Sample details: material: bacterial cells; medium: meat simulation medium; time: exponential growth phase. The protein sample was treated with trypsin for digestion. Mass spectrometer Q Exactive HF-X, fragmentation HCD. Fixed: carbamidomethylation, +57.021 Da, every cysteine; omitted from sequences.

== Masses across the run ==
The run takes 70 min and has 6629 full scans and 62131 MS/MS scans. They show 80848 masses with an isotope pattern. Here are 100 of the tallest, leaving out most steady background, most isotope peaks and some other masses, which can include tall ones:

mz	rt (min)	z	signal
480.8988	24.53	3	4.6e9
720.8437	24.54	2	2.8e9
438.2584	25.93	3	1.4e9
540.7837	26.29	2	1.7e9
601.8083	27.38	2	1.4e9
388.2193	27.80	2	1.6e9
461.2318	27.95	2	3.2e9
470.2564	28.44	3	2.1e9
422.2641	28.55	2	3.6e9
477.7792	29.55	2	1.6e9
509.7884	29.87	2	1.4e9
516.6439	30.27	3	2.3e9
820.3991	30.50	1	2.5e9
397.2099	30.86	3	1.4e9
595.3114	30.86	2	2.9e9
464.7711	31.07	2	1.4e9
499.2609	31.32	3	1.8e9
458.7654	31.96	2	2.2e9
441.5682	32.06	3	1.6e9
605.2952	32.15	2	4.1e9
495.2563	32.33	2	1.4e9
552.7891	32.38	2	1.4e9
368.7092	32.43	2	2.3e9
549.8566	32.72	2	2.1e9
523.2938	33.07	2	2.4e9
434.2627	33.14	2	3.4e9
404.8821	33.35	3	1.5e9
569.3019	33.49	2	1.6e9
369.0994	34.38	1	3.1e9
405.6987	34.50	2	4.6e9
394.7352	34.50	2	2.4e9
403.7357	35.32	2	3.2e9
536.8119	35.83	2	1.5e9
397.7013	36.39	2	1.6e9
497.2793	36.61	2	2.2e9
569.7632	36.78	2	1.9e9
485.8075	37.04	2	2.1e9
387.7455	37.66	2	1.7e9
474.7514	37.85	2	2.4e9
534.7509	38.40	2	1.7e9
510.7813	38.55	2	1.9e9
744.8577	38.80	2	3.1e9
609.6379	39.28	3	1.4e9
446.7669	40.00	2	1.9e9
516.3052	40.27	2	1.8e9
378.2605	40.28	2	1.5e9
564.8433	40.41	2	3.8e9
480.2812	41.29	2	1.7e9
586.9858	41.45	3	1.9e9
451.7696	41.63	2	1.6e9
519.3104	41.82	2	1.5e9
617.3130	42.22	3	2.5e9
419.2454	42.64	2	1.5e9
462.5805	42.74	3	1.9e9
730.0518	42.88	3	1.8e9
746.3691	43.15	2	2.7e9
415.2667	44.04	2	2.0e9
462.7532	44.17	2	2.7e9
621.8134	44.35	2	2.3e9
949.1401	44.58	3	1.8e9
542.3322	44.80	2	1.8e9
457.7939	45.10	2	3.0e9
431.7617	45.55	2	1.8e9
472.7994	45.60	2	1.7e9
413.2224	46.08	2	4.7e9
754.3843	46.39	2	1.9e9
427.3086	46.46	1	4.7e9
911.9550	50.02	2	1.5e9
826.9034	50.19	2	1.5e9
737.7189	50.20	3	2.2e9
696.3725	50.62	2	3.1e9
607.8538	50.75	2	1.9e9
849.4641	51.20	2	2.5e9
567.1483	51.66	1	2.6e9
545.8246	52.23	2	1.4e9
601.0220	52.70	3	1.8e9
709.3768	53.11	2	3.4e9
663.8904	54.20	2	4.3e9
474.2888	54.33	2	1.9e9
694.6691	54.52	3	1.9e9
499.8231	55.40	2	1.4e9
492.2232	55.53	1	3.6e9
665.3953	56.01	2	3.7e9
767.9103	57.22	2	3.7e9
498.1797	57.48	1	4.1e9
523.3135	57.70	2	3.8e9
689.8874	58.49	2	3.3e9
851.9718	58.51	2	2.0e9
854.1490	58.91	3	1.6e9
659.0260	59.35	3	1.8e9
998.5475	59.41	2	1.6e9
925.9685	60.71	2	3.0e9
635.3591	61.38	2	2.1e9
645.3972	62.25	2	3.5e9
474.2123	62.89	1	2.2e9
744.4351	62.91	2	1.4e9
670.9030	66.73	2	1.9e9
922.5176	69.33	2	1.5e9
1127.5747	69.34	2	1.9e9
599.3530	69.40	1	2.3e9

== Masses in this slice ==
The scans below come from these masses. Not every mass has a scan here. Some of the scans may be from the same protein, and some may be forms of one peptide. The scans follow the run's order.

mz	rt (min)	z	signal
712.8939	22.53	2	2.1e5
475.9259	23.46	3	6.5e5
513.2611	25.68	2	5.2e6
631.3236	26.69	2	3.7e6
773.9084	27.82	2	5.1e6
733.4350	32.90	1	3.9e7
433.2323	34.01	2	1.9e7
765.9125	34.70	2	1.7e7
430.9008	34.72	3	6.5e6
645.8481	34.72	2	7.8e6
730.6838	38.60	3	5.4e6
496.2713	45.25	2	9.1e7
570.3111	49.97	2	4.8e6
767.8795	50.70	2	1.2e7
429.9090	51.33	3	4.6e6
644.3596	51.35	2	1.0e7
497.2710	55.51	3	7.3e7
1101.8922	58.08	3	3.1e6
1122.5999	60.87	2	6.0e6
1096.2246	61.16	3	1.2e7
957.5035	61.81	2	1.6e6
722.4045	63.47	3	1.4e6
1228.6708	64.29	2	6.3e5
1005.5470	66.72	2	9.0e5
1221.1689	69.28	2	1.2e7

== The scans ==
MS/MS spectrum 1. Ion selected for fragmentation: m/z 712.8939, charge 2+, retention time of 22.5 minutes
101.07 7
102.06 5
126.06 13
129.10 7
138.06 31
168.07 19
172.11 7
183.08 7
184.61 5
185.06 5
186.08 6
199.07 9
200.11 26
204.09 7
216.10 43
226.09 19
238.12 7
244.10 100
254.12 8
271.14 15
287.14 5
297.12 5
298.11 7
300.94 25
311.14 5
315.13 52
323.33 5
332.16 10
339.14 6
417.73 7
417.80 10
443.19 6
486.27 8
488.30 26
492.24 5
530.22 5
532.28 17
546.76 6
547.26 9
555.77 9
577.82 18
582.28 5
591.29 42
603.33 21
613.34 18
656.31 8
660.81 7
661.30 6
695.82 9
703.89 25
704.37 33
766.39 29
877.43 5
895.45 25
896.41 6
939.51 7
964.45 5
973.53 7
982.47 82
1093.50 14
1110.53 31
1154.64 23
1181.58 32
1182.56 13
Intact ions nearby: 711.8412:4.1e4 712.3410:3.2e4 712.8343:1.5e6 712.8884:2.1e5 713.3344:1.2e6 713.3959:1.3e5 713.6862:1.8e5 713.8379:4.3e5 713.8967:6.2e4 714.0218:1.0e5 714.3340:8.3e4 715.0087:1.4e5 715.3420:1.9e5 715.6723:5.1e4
Potential peptides:
1) QAAPTTNRVPNQK, probability 0.90
Source protein: Cell division protein SepF (sepF, A0AAW9K9C4)
Interpreted peaks: 486.27 -> y4, 1154.64 -> y10, 577.82 -> y10^2, 613.34 -> y11^2, 200.11 -> b2, 271.14 -> b3, 939.51 -> b9, 129.10 -> y1-H2O, 183.08 -> b2-NH3, 254.12 -> b3-NH3, 101.07 -> a1, 172.11 -> a2, 703.89 -> p-H2O^2
Probable co-eluting peptide: NEAQSEYDANRK/2 at m/z 712.83, with 244.10 -> b2, 315.13 -> b3, 443.19 -> b4, 488.30 -> y4, 603.33 -> y5, 766.39 -> y6, 982.47 -> y8, 1110.53 -> y9

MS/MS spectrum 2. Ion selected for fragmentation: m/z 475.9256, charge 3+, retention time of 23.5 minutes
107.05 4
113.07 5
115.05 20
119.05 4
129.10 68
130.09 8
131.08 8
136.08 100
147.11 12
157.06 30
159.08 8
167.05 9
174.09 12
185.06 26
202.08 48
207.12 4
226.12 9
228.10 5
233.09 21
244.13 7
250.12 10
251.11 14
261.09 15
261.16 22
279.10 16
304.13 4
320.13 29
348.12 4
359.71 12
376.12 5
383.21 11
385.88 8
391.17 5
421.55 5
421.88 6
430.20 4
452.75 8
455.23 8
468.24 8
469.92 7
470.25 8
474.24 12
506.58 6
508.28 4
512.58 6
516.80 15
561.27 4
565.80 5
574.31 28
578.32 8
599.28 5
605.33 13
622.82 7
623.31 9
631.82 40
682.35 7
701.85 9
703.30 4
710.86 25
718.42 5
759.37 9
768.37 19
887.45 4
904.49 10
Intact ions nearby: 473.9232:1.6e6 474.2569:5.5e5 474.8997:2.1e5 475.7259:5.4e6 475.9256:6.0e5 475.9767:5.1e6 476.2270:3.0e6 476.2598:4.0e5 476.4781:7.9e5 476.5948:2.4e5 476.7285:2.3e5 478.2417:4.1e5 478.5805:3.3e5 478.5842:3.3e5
Potential peptides: unassigned

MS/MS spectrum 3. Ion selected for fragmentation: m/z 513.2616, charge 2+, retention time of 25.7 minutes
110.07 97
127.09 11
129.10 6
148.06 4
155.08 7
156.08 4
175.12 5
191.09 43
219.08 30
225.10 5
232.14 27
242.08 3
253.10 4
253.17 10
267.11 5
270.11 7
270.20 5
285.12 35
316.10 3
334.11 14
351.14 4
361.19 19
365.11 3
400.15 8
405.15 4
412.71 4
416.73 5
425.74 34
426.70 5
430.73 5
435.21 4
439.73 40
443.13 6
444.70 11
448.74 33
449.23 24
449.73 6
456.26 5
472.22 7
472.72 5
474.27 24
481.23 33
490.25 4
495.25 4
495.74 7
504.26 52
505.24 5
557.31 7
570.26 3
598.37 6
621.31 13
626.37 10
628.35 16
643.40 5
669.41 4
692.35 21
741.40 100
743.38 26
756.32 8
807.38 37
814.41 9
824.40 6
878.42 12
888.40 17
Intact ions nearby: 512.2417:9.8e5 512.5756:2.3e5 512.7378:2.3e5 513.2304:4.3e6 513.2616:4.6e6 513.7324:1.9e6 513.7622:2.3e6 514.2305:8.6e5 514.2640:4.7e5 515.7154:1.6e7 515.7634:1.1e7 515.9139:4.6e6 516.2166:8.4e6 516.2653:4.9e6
Potential peptides:
1) LRGEGLDHE, probability 0.99
Source protein: Replication initiator protein (BN424_pb0001, A0A1Z5AZ26)
Interpreted peaks: 148.06 -> y1, 285.12 -> y2, 400.15 -> y3, 570.26 -> y5, 756.32 -> y7, 270.20 -> b2, 456.26 -> b4, 626.37 -> b6, 741.40 -> b7, 439.73 -> b8^2, 267.11 -> y2-H2O, 253.17 -> b2-NH3, 430.73 -> b8-H2O^2, 598.37 -> a6, 504.26 -> p-H2O^2, 110.07 -> imm H
Probable co-eluting peptide: M[+15.9949]ADAM[+15.9949]IEGR/2 at m/z 513.23, with 175.12 -> y1, 219.08 -> b2, 232.14 -> y2, 334.11 -> b3, 361.19 -> y3, 405.15 -> b4, 474.27 -> y4, 621.31 -> y5, 692.35 -> y6, 807.38 -> y7, 878.42 -> y8

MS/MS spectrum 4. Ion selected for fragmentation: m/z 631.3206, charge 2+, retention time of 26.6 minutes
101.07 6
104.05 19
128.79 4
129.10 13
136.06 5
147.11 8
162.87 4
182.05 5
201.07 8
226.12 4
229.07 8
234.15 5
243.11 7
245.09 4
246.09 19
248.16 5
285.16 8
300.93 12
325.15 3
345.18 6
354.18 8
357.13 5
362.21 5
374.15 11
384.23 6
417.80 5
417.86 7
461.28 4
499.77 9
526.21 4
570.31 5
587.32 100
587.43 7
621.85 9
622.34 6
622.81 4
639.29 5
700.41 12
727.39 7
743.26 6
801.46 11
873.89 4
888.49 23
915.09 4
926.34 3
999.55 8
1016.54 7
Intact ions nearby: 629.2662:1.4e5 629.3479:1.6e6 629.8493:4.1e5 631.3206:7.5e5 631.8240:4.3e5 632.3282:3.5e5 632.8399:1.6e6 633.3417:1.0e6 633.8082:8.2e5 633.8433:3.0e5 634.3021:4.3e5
Potential peptides:
1) MNQSTIPQQSK, probability 0.99
Source protein: Cell division protein SepF (sepF, A0AAW9K9C4)
Interpreted peaks: 147.11 -> y1, 234.15 -> y2, 362.21 -> y3, 587.32 -> y5, 700.41 -> y6, 801.46 -> y7, 888.49 -> y8, 1016.54 -> y9, 246.09 -> b2, 374.15 -> b3, 129.10 -> y1-H2O, 345.18 -> y3-NH3, 285.16 -> y5-H2O^2, 499.77 -> y9-H2O^2, 229.07 -> b2-NH3, 357.13 -> b3-NH3, 622.81 -> p-NH3^2, 226.12 -> int(PQ), 243.11 -> int(NQ), 354.18 -> int(PQQ), 101.07 -> imm Q, 104.05 -> imm M

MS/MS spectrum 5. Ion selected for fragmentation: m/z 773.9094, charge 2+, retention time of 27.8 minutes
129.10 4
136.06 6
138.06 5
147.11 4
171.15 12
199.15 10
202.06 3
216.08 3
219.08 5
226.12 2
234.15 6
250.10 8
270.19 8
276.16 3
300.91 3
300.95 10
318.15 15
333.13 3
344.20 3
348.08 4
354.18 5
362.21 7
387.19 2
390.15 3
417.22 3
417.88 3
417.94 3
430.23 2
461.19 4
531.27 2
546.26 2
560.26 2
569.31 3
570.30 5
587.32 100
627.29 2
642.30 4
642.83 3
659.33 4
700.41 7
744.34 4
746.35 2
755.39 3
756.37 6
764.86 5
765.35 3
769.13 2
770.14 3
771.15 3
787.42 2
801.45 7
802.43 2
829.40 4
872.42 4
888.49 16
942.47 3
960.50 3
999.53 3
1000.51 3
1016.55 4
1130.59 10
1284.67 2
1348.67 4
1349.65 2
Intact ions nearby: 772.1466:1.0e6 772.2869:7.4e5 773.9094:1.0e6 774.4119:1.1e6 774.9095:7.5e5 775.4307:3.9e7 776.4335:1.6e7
Compared with scan 4, this peptide measures about 285.18 Da heavier. Recurring here: scan 4's y1, y2, y3, y5, y6, y7, y8 and y9. Moved by the same mass: that scan's b2 to 531.27 (b5 here), b3 to 659.33 (b6 here).
Potential peptides:
1) VVAM[+15.9949]NQSTIPQQSK, probability 0.99
Source protein: Cell division protein SepF (sepF, A0AAW9K9C4)
Interpreted peaks: 147.11 -> y1, 234.15 -> y2, 362.21 -> y3, 587.32 -> y5, 700.41 -> y6, 801.45 -> y7, 888.49 -> y8, 1016.55 -> y9, 1130.59 -> y10, 1348.67 -> y12, 199.15 -> b2, 270.19 -> b3, 417.22 -> b4, 531.27 -> b5, 659.33 -> b6, 960.50 -> b9, 129.10 -> y1-H2O, 344.20 -> y3-H2O, 569.31 -> y5-H2O, 570.30 -> y5-NH3, 999.53 -> y9-NH3, 1284.67 -> y12-CH4SO, 642.30 -> b6-NH3, 829.40 -> b8-H2O, 942.47 -> b9-H2O, 171.15 -> a2, 219.08 -> int(AM[+15.9949]), 226.12 -> int(PQ), 318.15 -> int(VAM[+15.9949]), 333.13 -> int(AM[+15.9949]N), 354.18 -> int(PQQ), 390.15 -> int(M[+15.9949]NQ), 461.19 -> int(AM[+15.9949]NQ)

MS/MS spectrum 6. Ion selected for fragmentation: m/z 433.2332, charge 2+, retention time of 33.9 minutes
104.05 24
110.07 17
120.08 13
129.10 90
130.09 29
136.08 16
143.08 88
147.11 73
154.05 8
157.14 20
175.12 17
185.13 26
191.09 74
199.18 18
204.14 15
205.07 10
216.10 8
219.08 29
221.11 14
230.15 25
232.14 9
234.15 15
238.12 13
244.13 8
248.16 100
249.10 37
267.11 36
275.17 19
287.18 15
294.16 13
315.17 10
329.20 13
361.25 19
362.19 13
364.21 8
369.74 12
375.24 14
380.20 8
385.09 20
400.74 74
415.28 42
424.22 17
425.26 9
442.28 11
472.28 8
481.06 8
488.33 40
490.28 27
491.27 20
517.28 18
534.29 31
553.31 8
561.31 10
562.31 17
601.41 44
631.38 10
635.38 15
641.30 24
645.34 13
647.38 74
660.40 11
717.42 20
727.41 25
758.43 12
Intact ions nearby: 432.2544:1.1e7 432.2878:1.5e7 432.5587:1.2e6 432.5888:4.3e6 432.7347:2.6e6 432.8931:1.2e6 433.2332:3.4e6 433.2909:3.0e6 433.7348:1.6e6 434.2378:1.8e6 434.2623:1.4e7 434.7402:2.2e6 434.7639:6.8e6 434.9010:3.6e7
Potential peptides:
1) SMLSNVSK, probability 0.85
2) M[+15.9949]GGIELTK as its M+1 isotope, probability 0.05
Different peptides fit this precursor.
Source protein: Cell division protein SepF (sepF, A0AAW9K9C4)
Interpreted peaks, taking the likeliest candidate: 147.11 -> y1, 234.15 -> y2, 647.38 -> y6, 219.08 -> b2, 129.10 -> y1-H2O, 130.09 -> y1-NH3, 191.09 -> a2, 315.17 -> int(LSN), 104.05 -> imm M

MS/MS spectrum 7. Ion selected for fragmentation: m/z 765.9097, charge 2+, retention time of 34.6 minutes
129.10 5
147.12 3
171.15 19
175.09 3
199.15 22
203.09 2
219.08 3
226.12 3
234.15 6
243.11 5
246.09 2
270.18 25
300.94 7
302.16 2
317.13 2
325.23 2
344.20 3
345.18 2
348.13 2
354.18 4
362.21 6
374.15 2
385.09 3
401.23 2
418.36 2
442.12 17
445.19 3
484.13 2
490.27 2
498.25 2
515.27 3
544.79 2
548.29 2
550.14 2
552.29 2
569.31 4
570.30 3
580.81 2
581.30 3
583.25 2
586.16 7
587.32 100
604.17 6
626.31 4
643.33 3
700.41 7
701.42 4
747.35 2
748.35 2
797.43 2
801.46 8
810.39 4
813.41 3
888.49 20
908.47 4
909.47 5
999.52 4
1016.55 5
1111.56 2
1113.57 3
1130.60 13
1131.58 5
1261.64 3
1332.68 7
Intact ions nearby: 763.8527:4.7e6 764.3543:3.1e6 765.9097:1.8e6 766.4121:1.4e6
Relative to scan 5, this peptide measures about 16.00 Da lighter. Recurring here: that scan's y2, y3, y5, y6, y7, y8, y9 and y10. Shifted by that mass: that scan's b4 to 401.23, b5 to 515.27, b6 to 643.33, y12 to 1332.68.
Potential peptides:
1) VVAMNQSTIPQQSK, probability 0.99
Source protein: Cell division protein SepF (sepF, A0AAW9K9C4)
Interpreted peaks: 147.12 -> y1, 234.15 -> y2, 362.21 -> y3, 490.27 -> y4, 587.32 -> y5, 700.41 -> y6, 801.46 -> y7, 888.49 -> y8, 1016.55 -> y9, 1130.60 -> y10, 1261.64 -> y11, 1332.68 -> y12, 199.15 -> b2, 270.18 -> b3, 401.23 -> b4, 515.27 -> b5, 643.33 -> b6, 129.10 -> y1-H2O, 344.20 -> y3-H2O, 345.18 -> y3-NH3, 569.31 -> y5-H2O, 570.30 -> y5-NH3, 999.52 -> y9-NH3, 1113.57 -> y10-NH3, 498.25 -> b5-NH3, 626.31 -> b6-NH3, 171.15 -> a2, 175.09 -> int(AM-CO), 203.09 -> int(AM), 226.12 -> int(PQ), 243.11 -> int(NQ), 246.09 -> int(MN), 302.16 -> int(VAM), 317.13 -> int(AMN), 354.18 -> int(PQQ), 374.15 -> int(MNQ), 445.19 -> int(AMNQ)

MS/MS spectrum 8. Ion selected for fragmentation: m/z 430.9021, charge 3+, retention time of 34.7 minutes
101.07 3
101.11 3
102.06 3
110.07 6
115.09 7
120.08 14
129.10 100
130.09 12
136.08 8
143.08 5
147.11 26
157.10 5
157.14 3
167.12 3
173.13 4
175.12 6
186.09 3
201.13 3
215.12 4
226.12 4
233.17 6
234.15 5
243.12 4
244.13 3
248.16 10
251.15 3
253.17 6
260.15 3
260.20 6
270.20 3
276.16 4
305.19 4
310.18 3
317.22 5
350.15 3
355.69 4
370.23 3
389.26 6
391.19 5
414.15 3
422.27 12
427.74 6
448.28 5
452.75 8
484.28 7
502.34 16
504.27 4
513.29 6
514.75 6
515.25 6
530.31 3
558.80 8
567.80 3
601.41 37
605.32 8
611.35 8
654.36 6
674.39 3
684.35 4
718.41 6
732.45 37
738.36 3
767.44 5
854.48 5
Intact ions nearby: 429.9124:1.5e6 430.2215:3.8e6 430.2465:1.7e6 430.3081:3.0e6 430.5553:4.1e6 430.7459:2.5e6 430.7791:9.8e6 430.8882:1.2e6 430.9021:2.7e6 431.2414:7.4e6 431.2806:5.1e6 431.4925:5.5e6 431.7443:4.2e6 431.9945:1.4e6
Potential peptides:
1) GVETHLSYVASK, probability 0.99
Source protein: Replication initiator protein (BN424_pb0001, A0A1Z5AZ26)
Interpreted peaks: 147.11 -> y1, 234.15 -> y2, 305.19 -> y3, 654.36 -> y6, 767.44 -> y7, 452.75 -> y8^2, 567.80 -> y10^2, 157.10 -> b2, 130.09 -> y1-NH3, 558.80 -> y10-H2O^2, 129.10 -> a2, 101.11 -> imm K, 102.06 -> imm E, 110.07 -> imm H, 136.08 -> imm Y
Probable co-eluting peptide: IRQDNGALDKYSITK/4 at m/z 431.24, with 248.16 -> y2, 270.20 -> b2, 448.28 -> y4, 513.29 -> b4, 611.35 -> y5, 684.35 -> b6, 854.48 -> y7

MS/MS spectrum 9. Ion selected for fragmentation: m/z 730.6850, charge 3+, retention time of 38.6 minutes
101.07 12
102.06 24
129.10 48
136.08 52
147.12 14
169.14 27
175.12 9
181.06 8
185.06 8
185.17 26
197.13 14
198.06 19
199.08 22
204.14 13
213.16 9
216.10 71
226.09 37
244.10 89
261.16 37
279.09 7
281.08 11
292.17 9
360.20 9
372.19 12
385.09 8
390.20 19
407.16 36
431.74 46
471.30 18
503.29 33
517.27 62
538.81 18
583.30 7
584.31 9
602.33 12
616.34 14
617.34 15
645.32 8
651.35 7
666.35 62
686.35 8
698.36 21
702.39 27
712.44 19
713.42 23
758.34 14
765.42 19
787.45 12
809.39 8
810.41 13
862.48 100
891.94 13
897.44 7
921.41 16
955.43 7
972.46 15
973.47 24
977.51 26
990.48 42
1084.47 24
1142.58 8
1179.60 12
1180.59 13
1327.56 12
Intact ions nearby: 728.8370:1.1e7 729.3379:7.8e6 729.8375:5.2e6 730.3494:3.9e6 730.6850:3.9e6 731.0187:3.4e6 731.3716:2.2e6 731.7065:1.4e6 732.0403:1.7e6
Potential peptides:
1) NEYYKQEEQDPVYLENK as its M+1 isotope, probability 0.99
Source protein: Replication initiator protein (BN424_pb0001, A0A1Z5AZ26)
Interpreted peaks: 147.12 -> y1, 261.16 -> y2, 390.20 -> y3, 503.29 -> y4, 666.35 -> y5, 765.42 -> y6, 862.48 -> y7, 431.74 -> y7^2, 977.51 -> y8, 810.41 -> y13^2, 891.94 -> y14^2, 973.47 -> y15^2, 244.10 -> b2, 407.16 -> b3, 955.43 -> b7, 1084.47 -> b8, 1327.56 -> b10, 129.10 -> y1-H2O, 372.19 -> y3-H2O, 226.09 -> b2-H2O, 216.10 -> a2, 169.14 -> int(PV-CO), 197.13 -> int(PV), 292.17 -> int(YK), 360.20 -> int(PVY), 583.30 -> int(YYKQ), 602.33 -> int(PVYLE), 101.07 -> imm Q, 102.06 -> imm E, 136.08 -> imm Y, 584.31 -> int(YYKQ) M+1

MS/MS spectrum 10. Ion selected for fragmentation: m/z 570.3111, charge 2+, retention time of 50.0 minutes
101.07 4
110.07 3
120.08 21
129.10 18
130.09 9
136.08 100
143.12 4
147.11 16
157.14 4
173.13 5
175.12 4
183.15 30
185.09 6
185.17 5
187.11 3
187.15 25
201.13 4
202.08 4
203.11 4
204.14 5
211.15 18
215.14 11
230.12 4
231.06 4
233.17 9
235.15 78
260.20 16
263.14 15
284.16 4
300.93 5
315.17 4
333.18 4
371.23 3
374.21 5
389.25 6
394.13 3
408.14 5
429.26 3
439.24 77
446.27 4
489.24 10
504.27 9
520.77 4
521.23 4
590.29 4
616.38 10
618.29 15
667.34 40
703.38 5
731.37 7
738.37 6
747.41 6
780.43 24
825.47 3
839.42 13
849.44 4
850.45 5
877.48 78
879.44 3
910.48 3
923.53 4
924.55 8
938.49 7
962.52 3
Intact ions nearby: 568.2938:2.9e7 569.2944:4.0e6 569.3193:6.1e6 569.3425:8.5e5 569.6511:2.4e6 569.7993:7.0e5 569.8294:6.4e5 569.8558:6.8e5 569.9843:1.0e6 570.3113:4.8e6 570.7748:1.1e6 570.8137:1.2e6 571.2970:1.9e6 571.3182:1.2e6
Potential peptides:
1) VYPLYDELK, probability 0.99
Source protein: Replication initiator protein (BN424_pb0001, A0A1Z5AZ26)
Interpreted peaks: 147.11 -> y1, 260.20 -> y2, 389.25 -> y3, 504.27 -> y4, 667.34 -> y5, 780.43 -> y6, 877.48 -> y7, 439.24 -> y7^2, 520.77 -> y8^2, 263.14 -> b2, 129.10 -> y1-H2O, 130.09 -> y1-NH3, 371.23 -> y3-H2O, 235.15 -> a2, 183.15 -> int(PL-CO), 211.15 -> int(PL), 374.21 -> int(YPL), 408.14 -> int(YDE), 489.24 -> int(PLYD), 618.29 -> int(PLYDE), 731.37 -> int(PLYDEL), 136.08 -> imm Y
Probable co-eluting peptide: DDYMGIIEGK/2 at m/z 570.77, with 204.14 -> y2, 231.06 -> b2, 333.18 -> y3, 394.13 -> b3, 446.27 -> y4, 616.38 -> y6, 747.41 -> y7, 910.48 -> y8

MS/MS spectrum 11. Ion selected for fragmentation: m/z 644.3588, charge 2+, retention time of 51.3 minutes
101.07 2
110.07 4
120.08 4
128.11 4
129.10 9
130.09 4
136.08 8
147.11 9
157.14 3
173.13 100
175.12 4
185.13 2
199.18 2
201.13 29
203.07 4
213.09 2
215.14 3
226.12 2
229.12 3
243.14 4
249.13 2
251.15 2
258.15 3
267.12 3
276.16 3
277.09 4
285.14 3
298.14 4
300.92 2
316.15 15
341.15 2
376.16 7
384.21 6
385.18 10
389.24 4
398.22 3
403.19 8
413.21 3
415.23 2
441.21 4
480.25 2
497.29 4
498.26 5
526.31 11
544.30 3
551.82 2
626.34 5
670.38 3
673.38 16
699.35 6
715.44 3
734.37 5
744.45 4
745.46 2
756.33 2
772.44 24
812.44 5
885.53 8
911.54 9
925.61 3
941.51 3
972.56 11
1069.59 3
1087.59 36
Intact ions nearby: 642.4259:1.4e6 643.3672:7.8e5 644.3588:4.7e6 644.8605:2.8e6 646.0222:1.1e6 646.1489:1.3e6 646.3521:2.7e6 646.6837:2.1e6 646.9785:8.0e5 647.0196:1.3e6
Potential peptides:
1) SIDSIVFHIEK, probability 0.99
Source protein: Replication initiator protein (BN424_pb0001, A0A1Z5AZ26)
Interpreted peaks: 147.11 -> y1, 276.16 -> y2, 389.24 -> y3, 526.31 -> y4, 673.38 -> y5, 772.44 -> y6, 885.53 -> y7, 972.56 -> y8, 1087.59 -> y9, 544.30 -> y9^2, 201.13 -> b2, 316.15 -> b3, 403.19 -> b4, 129.10 -> y1-H2O, 130.09 -> y1-NH3, 258.15 -> y2-H2O, 298.14 -> b3-H2O, 385.18 -> b4-H2O, 498.26 -> b5-H2O, 173.13 -> a2, 203.07 -> int(DS), 215.14 -> int(IE-CO), 229.12 -> int(ID), 243.14 -> int(IE), 251.15 -> int(HI), 285.14 -> int(FH), 384.21 -> int(VFH), 398.22 -> int(FHI), 415.23 -> int(DSIV), 497.29 -> int(IVFH), 110.07 -> imm H, 120.08 -> imm F

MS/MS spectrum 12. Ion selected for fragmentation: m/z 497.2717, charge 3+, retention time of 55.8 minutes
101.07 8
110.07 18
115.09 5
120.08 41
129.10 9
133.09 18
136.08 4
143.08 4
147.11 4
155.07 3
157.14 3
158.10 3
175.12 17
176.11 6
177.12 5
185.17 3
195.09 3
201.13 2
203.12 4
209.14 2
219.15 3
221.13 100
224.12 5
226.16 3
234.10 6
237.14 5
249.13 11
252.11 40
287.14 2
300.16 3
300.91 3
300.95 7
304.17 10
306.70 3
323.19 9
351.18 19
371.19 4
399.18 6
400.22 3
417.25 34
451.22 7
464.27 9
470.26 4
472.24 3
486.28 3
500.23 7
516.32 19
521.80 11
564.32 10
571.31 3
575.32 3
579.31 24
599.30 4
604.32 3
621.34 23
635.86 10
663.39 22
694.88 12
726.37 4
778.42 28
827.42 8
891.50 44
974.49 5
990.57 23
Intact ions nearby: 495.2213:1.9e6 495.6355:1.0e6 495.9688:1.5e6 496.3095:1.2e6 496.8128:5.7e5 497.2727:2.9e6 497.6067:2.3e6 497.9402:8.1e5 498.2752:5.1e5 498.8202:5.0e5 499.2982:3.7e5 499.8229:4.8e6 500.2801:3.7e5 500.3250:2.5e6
Potential peptides:
1) TFGGHVLDFVIER, probability 0.99
Source protein: Alpha-acetolactate decarboxylase (budA, A0AAW9K7G4)
Interpreted peaks: 175.12 -> y1, 304.17 -> y2, 417.25 -> y3, 516.32 -> y4, 663.39 -> y5, 778.42 -> y6, 891.50 -> y7, 990.57 -> y8, 564.32 -> y9^2, 621.34 -> y11^2, 694.88 -> y12^2, 249.13 -> b2, 500.23 -> b5, 599.30 -> b6, 300.16 -> b6^2, 827.42 -> b8, 974.49 -> b9, 287.14 -> y2-NH3, 400.22 -> y3-NH3, 221.13 -> a2, 472.24 -> a5, 571.31 -> a6, 195.09 -> int(GH), 209.14 -> int(HV-CO), 237.14 -> int(HV), 252.11 -> int(GGH), 351.18 -> int(GGHV), 399.18 -> int(FGGH), 110.07 -> imm H, 120.08 -> imm F

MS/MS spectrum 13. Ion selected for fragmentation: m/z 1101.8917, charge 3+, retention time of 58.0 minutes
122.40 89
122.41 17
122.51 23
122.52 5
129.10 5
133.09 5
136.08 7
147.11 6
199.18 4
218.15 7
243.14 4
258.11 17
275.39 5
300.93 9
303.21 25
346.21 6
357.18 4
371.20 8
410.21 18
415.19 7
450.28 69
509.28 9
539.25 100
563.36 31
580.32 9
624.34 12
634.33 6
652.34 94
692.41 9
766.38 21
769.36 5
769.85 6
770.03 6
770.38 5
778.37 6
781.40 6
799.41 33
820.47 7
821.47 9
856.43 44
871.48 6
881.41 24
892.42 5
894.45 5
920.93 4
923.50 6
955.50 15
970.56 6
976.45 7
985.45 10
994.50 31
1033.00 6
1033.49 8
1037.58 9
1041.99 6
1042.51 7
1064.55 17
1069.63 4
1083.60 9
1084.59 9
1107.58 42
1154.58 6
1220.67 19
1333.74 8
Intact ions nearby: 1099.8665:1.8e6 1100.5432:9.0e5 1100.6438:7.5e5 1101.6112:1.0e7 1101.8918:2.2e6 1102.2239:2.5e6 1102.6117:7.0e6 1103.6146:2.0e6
Potential peptides:
1) ELLEHGNTGIGTM[+15.9949]DALDGELIIIDGEAYQAK as its M+1 isotope, probability 0.99
Source protein: Alpha-acetolactate decarboxylase (budA, A0AAW9K7G4)
Interpreted peaks: 147.11 -> y1, 218.15 -> y2, 346.21 -> y3, 509.28 -> y4, 580.32 -> y5, 766.38 -> y7, 881.41 -> y8, 994.50 -> y9, 1107.58 -> y10, 1220.67 -> y11, 1333.74 -> y12, 243.14 -> b2, 894.45 -> b8, 1064.55 -> b10, 778.37 -> b15^2, 892.42 -> b17^2, 920.93 -> b18^2, 985.45 -> b19^2, 1041.99 -> b20^2, 129.10 -> y1-H2O, 769.36 -> b15-H2O^2, 769.85 -> b15-NH3^2, 976.45 -> b19-H2O^2, 1033.00 -> b20-H2O^2, 1033.49 -> b20-NH3^2, 258.11 -> int(GEA), 357.18 -> int(ALDG), 415.19 -> int(DALD), 136.08 -> imm Y

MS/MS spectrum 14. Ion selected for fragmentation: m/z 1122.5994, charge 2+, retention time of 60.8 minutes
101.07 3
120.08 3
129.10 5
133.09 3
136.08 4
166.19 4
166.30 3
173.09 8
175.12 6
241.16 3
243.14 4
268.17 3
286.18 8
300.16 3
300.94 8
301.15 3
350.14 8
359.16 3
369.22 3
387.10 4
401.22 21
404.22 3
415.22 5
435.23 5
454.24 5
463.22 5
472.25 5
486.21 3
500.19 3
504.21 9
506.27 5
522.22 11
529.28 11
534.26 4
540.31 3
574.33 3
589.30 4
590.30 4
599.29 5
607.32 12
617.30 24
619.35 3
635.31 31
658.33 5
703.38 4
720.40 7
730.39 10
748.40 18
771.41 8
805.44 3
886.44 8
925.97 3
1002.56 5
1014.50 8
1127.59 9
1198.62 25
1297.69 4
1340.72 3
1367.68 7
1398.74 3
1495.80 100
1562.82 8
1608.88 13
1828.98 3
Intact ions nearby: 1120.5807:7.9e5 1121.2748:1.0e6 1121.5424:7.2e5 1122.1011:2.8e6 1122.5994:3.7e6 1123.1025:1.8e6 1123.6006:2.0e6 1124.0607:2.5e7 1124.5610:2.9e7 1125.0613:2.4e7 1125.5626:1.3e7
Potential peptides:
1) TAIEGYLPTVALQDLEQPER as its M+1 isotope, probability 0.99
Source protein: Replication initiator protein (BN424_pb0001, A0A1Z5AZ26)
Interpreted peaks: 175.12 -> y1, 401.22 -> y3, 529.28 -> y4, 658.33 -> y5, 771.41 -> y6, 886.44 -> y7, 1014.50 -> y8, 1127.59 -> y9, 1198.62 -> y10, 1297.69 -> y11, 1398.74 -> y12, 1495.80 -> y13, 1608.88 -> y14, 1828.98 -> y16, 173.09 -> b2, 286.18 -> b3, 415.22 -> b4, 472.25 -> b5, 635.31 -> b6, 748.40 -> b7, 268.17 -> b3-H2O, 454.24 -> b5-H2O, 617.30 -> b6-H2O, 730.39 -> b7-H2O, 1340.72 -> b13-NH3, 607.32 -> a6, 720.40 -> a7, 243.14 -> int(IE), 300.16 -> int(IEG), 350.14 -> int(EGY), 369.22 -> int(PTVA), 463.22 -> int(IEGY), 101.07 -> imm Q, 136.08 -> imm Y

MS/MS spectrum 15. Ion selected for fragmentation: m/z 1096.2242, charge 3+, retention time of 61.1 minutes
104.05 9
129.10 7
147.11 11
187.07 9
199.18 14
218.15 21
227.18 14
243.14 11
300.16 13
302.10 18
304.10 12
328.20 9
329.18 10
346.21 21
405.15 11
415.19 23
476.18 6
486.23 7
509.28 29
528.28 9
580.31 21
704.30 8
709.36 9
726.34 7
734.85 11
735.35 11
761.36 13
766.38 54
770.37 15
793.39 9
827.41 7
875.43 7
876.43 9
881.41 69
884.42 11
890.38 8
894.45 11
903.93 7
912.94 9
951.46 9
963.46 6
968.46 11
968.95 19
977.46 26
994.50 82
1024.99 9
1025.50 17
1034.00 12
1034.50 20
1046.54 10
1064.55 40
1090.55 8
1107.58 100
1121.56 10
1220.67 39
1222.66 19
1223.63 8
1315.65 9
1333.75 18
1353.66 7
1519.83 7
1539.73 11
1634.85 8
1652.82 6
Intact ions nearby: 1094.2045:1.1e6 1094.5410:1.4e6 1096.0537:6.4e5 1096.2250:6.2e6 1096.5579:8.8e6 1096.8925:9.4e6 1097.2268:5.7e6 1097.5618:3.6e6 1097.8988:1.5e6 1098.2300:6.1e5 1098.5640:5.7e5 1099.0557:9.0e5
Potential peptides:
1) ELLEHGNTGIGTMDALDGELIIIDGEAYQAK, probability 0.99
Source protein: Alpha-acetolactate decarboxylase (budA, A0AAW9K7G4)
Interpreted peaks: 147.11 -> y1, 218.15 -> y2, 346.21 -> y3, 509.28 -> y4, 580.31 -> y5, 709.36 -> y6, 766.38 -> y7, 881.41 -> y8, 994.50 -> y9, 1107.58 -> y10, 1220.67 -> y11, 1333.75 -> y12, 1634.85 -> y15, 243.14 -> b2, 793.39 -> b7, 894.45 -> b8, 951.46 -> b9, 1064.55 -> b10, 1353.66 -> b13, 734.85 -> b14^2, 1539.73 -> b15, 770.37 -> b15^2, 1652.82 -> b16, 884.42 -> b17^2, 912.94 -> b18^2, 977.46 -> b19^2, 1034.00 -> b20^2, 1090.55 -> b21^2, 129.10 -> y1-H2O, 328.20 -> y3-H2O, 329.18 -> y3-NH3, 876.43 -> b8-H2O, 1046.54 -> b10-H2O, 726.34 -> b14-NH3^2, 761.36 -> b15-H2O^2, 875.43 -> b17-H2O^2, 903.93 -> b18-H2O^2, 968.46 -> b19-H2O^2, 968.95 -> b19-NH3^2, 1024.99 -> b20-H2O^2, 1025.50 -> b20-NH3^2, 187.07 -> int(DA), 199.18 -> int(LL-CO), 227.18 -> int(LL), 300.16 -> int(DAL), 302.10 -> int(DGE), 405.15 -> int(GTMD), 415.19 -> int(DALD), 104.05 -> imm M, 735.35 -> b14^2 M+1, 1034.50 -> b20^2 M+1

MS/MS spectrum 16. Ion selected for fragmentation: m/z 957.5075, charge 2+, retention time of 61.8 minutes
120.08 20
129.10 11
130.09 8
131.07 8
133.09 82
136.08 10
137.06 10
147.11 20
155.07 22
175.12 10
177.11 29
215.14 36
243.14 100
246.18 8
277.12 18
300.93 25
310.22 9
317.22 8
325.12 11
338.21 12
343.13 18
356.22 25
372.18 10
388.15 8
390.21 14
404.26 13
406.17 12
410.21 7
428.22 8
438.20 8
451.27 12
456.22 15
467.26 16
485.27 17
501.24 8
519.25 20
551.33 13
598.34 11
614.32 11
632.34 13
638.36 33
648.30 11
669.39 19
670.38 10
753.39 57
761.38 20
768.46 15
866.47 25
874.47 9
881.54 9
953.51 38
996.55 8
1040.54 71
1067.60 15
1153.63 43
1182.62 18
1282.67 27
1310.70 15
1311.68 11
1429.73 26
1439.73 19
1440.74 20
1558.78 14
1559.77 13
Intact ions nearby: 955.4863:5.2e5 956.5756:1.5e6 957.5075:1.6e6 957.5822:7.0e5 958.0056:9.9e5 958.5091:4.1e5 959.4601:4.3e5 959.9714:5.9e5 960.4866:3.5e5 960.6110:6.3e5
Potential peptides:
1) ELIEFELSSLN[+0.9840]SFSAVK, probability 0.99
Source protein: Alpha-acetolactate decarboxylase (budA, A0AAW9K7G4)
Interpreted peaks: 147.11 -> y1, 246.18 -> y2, 317.22 -> y3, 404.26 -> y4, 551.33 -> y5, 638.36 -> y6, 753.39 -> y7, 866.47 -> y8, 953.51 -> y9, 1040.54 -> y10, 1153.63 -> y11, 1282.67 -> y12, 1429.73 -> y13, 1558.78 -> y14, 243.14 -> b2, 356.22 -> b3, 485.27 -> b4, 632.34 -> b5, 761.38 -> b6, 874.47 -> b7, 129.10 -> y1-H2O, 130.09 -> y1-NH3, 338.21 -> b3-H2O, 467.26 -> b4-H2O, 614.32 -> b5-H2O, 215.14 -> a2, 277.12 -> int(EF), 388.15 -> int(EFE-H2O), 390.21 -> int(IEF), 406.17 -> int(EFE), 519.25 -> int(IEFE), 120.08 -> imm F

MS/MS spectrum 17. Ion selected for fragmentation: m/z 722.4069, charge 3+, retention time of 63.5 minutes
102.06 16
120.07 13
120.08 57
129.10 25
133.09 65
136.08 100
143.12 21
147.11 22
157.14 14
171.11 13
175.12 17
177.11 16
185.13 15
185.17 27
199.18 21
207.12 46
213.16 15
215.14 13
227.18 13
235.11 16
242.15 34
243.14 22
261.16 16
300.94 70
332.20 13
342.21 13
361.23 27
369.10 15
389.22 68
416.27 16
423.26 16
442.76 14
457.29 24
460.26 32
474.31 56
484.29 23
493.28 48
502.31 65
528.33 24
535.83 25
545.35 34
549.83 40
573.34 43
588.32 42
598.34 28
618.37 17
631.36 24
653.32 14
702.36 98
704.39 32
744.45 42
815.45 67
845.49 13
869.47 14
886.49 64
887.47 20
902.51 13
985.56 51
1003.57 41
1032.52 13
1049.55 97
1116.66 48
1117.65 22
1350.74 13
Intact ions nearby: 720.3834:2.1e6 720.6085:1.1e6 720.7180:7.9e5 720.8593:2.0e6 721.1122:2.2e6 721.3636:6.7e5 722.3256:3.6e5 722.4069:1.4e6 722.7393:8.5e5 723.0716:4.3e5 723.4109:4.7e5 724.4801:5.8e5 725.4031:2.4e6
Potential peptides:
1) RIVDFLTGTIYAINGDIQR, probability 0.99
Source protein: Cell division protein SepF (sepF, A0AAW9K9C4)
Interpreted peaks: 175.12 -> y1, 416.27 -> y3, 588.32 -> y5, 702.36 -> y6, 815.45 -> y7, 886.49 -> y8, 1049.55 -> y9, 185.13 -> b3^2, 484.29 -> b4, 631.36 -> b5, 744.45 -> b6, 845.49 -> b7, 423.26 -> b7^2, 902.51 -> b8, 1003.57 -> b9, 1116.66 -> b10, 1350.74 -> b12, 869.47 -> y8-NH3, 1032.52 -> y9-NH3, 442.76 -> b8-H2O^2, 985.56 -> b9-H2O, 493.28 -> b9-H2O^2, 549.83 -> b10-H2O^2, 185.17 -> int(IV-CO), 207.12 -> int(YA-CO), 213.16 -> int(IV), 215.14 -> int(LT), 235.11 -> int(YA), 242.15 -> int(IQ), 261.16 -> int(FL), 120.08 -> imm F, 136.08 -> imm Y

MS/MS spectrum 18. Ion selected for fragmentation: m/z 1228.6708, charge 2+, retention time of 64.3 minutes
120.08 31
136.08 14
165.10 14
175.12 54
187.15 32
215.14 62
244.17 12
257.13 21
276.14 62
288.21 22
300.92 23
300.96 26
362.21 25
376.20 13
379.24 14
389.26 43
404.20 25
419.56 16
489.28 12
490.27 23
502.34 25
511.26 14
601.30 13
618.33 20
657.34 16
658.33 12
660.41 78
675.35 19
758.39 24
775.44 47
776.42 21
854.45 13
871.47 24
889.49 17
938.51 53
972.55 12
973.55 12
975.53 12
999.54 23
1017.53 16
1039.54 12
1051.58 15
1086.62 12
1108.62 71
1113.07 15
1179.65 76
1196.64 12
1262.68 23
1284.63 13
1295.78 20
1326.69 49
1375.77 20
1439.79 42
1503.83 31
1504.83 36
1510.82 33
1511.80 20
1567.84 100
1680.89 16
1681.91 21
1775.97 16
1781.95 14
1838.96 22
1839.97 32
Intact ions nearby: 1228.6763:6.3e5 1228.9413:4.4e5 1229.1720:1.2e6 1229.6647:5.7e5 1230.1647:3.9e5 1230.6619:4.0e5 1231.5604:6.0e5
Potential peptides:
1) TLFQQGTLGALM[+15.9949]AGLYDGTLTIR, probability 0.90
Source protein: Alpha-acetolactate decarboxylase (budA, A0AAW9K7G4)
Interpreted peaks: 175.12 -> y1, 288.21 -> y2, 389.26 -> y3, 502.34 -> y4, 660.41 -> y6, 775.44 -> y7, 938.51 -> y8, 1108.62 -> y10, 1179.65 -> y11, 1326.69 -> y12, 1439.79 -> y13, 1510.82 -> y14, 1567.84 -> y15, 215.14 -> b2, 362.21 -> b3, 490.27 -> b4, 618.33 -> b5, 675.35 -> b6, 889.49 -> b8, 1375.77 -> y13-CH4SO, 1503.83 -> y15-CH4SO, 1039.54 -> y20-NH3^2, 1113.07 -> y21-NH3^2, 601.30 -> b5-NH3, 657.34 -> b6-H2O, 658.33 -> b6-NH3, 758.39 -> b7-H2O, 871.47 -> b8-H2O, 999.54 -> b10-H2O, 187.15 -> a2, 257.13 -> int(QQ), 276.14 -> int(FQ), 404.20 -> int(FQQ), 120.08 -> imm F, 136.08 -> imm Y, 1504.83 -> y15-CH4SO M+1

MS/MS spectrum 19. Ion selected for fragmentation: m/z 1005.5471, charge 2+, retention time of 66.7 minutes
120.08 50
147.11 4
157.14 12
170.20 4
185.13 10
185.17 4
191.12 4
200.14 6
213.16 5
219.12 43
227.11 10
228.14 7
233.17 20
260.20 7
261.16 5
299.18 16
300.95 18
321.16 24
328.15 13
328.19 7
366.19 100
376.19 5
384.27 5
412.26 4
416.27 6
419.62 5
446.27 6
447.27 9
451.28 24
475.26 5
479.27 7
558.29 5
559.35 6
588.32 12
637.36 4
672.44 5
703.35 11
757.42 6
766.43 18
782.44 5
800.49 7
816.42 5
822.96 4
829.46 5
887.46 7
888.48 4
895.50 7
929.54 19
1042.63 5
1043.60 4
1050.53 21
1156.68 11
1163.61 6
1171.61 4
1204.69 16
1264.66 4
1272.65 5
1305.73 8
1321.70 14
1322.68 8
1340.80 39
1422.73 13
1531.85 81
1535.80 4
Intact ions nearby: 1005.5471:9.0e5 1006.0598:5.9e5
Potential peptides:
1) IVDFLTGTIYAIN[+0.9840]GDIQR, probability 0.99
Source protein: Cell division protein SepF (sepF, A0AAW9K9C4)
Interpreted peaks: 416.27 -> y3, 588.32 -> y5, 816.42 -> y7, 887.46 -> y8, 1050.53 -> y9, 1163.61 -> y10, 1264.66 -> y11, 1321.70 -> y12, 1535.80 -> y14, 213.16 -> b2, 328.19 -> b3, 475.26 -> b4, 1422.73 -> b13, 703.35 -> y13-NH3^2, 829.46 -> b8-H2O, 185.17 -> a2, 447.27 -> a4, 376.19 -> int(DFL), 120.08 -> imm F

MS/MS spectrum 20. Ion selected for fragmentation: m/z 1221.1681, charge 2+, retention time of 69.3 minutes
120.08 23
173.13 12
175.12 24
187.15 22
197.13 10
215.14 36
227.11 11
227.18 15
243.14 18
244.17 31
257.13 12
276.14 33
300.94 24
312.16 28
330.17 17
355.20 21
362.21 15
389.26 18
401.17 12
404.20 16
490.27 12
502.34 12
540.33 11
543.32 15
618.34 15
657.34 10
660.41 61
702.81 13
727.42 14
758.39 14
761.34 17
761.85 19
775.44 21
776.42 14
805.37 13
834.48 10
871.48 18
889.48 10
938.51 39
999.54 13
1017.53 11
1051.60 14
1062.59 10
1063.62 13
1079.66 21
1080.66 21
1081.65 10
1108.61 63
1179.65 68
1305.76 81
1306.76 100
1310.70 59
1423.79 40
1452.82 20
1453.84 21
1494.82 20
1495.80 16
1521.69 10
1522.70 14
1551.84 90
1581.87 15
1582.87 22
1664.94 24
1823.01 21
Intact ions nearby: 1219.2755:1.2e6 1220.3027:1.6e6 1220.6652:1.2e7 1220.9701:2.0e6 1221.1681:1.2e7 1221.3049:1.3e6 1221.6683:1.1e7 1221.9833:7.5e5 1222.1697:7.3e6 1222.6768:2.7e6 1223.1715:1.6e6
Potential peptides:
1) TLFQQGTLGALMAGLYDGTLTIR as its M+1 isotope, probability 0.99
Source protein: Alpha-acetolactate decarboxylase (budA, A0AAW9K7G4)
Interpreted peaks: 175.12 -> y1, 389.26 -> y3, 502.34 -> y4, 660.41 -> y6, 775.44 -> y7, 938.51 -> y8, 1051.60 -> y9, 1108.61 -> y10, 1179.65 -> y11, 1310.70 -> y12, 1423.79 -> y13, 1494.82 -> y14, 1551.84 -> y15, 776.42 -> y15^2, 1664.94 -> y16, 1823.01 -> y18, 215.14 -> b2, 362.21 -> b3, 490.27 -> b4, 618.34 -> b5, 889.48 -> b8, 1017.53 -> b10, 197.13 -> b2-H2O, 657.34 -> b6-H2O, 758.39 -> b7-H2O, 871.48 -> b8-H2O, 999.54 -> b10-H2O, 187.15 -> a2, 257.13 -> int(QQ), 276.14 -> int(FQ), 404.20 -> int(FQQ), 120.08 -> imm F

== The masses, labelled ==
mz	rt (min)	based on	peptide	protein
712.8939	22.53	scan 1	QAAPTTNRVPNQK	sepF
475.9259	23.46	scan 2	unlabelled	-
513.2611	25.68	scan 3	LRGEGLDHE	Replication initiator protein (A0A1Z5AZ26)
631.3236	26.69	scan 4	MNQSTIPQQSK	sepF
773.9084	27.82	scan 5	VVAM[+15.9949]NQSTIPQQSK	sepF
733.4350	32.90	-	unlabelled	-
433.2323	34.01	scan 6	SMLSNVSK	sepF
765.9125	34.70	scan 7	VVAMNQSTIPQQSK	sepF
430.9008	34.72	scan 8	GVETHLSYVASK	Replication initiator protein (A0A1Z5AZ26)
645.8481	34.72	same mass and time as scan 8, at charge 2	GVETHLSYVASK	Replication initiator protein (A0A1Z5AZ26)
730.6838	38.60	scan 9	NEYYKQEEQDPVYLENK as its M+1 isotope	Replication initiator protein (A0A1Z5AZ26)
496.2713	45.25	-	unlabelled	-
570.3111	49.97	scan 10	VYPLYDELK	Replication initiator protein (A0A1Z5AZ26)
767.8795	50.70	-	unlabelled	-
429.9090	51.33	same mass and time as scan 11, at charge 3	SIDSIVFHIEK	Replication initiator protein (A0A1Z5AZ26)
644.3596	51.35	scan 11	SIDSIVFHIEK	Replication initiator protein (A0A1Z5AZ26)
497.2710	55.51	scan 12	TFGGHVLDFVIER	budA
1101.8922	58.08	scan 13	ELLEHGNTGIGTM[+15.9949]DALDGELIIIDGEAYQAK as its M+1 isotope	budA
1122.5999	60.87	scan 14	TAIEGYLPTVALQDLEQPER as its M+1 isotope	Replication initiator protein (A0A1Z5AZ26)
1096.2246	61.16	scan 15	ELLEHGNTGIGTMDALDGELIIIDGEAYQAK	budA
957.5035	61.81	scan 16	ELIEFELSSLN[+0.9840]SFSAVK	budA
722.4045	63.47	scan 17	RIVDFLTGTIYAINGDIQR	sepF
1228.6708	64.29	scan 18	TLFQQGTLGALM[+15.9949]AGLYDGTLTIR	budA
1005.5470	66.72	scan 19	IVDFLTGTIYAIN[+0.9840]GDIQR	sepF
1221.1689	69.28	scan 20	TLFQQGTLGALMAGLYDGTLTIR as its M+1 isotope	budA

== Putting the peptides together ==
- Scans 1, 4, 5, 6, 7, 17 and 19: 6 peptides of Cell division protein SepF (sepF, A0AAW9K9C4). These scans cover residues 2-9, 50-62, 66-79 and 118-136 of its 165 residues.
- Scans 3, 8, 9, 10, 11 and 14: 6 peptides of Replication initiator protein (BN424_pb0001, A0A1Z5AZ26). These scans cover residues 11-21, 27-43, 90-98, 105-116, 131-150 and 193-201 of its 201 residues.
- Scans 12, 13, 15, 16, 18 and 20: 4 peptides of Alpha-acetolactate decarboxylase (budA, A0AAW9K7G4). These scans cover residues 6-59, 100-116 and 185-197 of its 238 residues.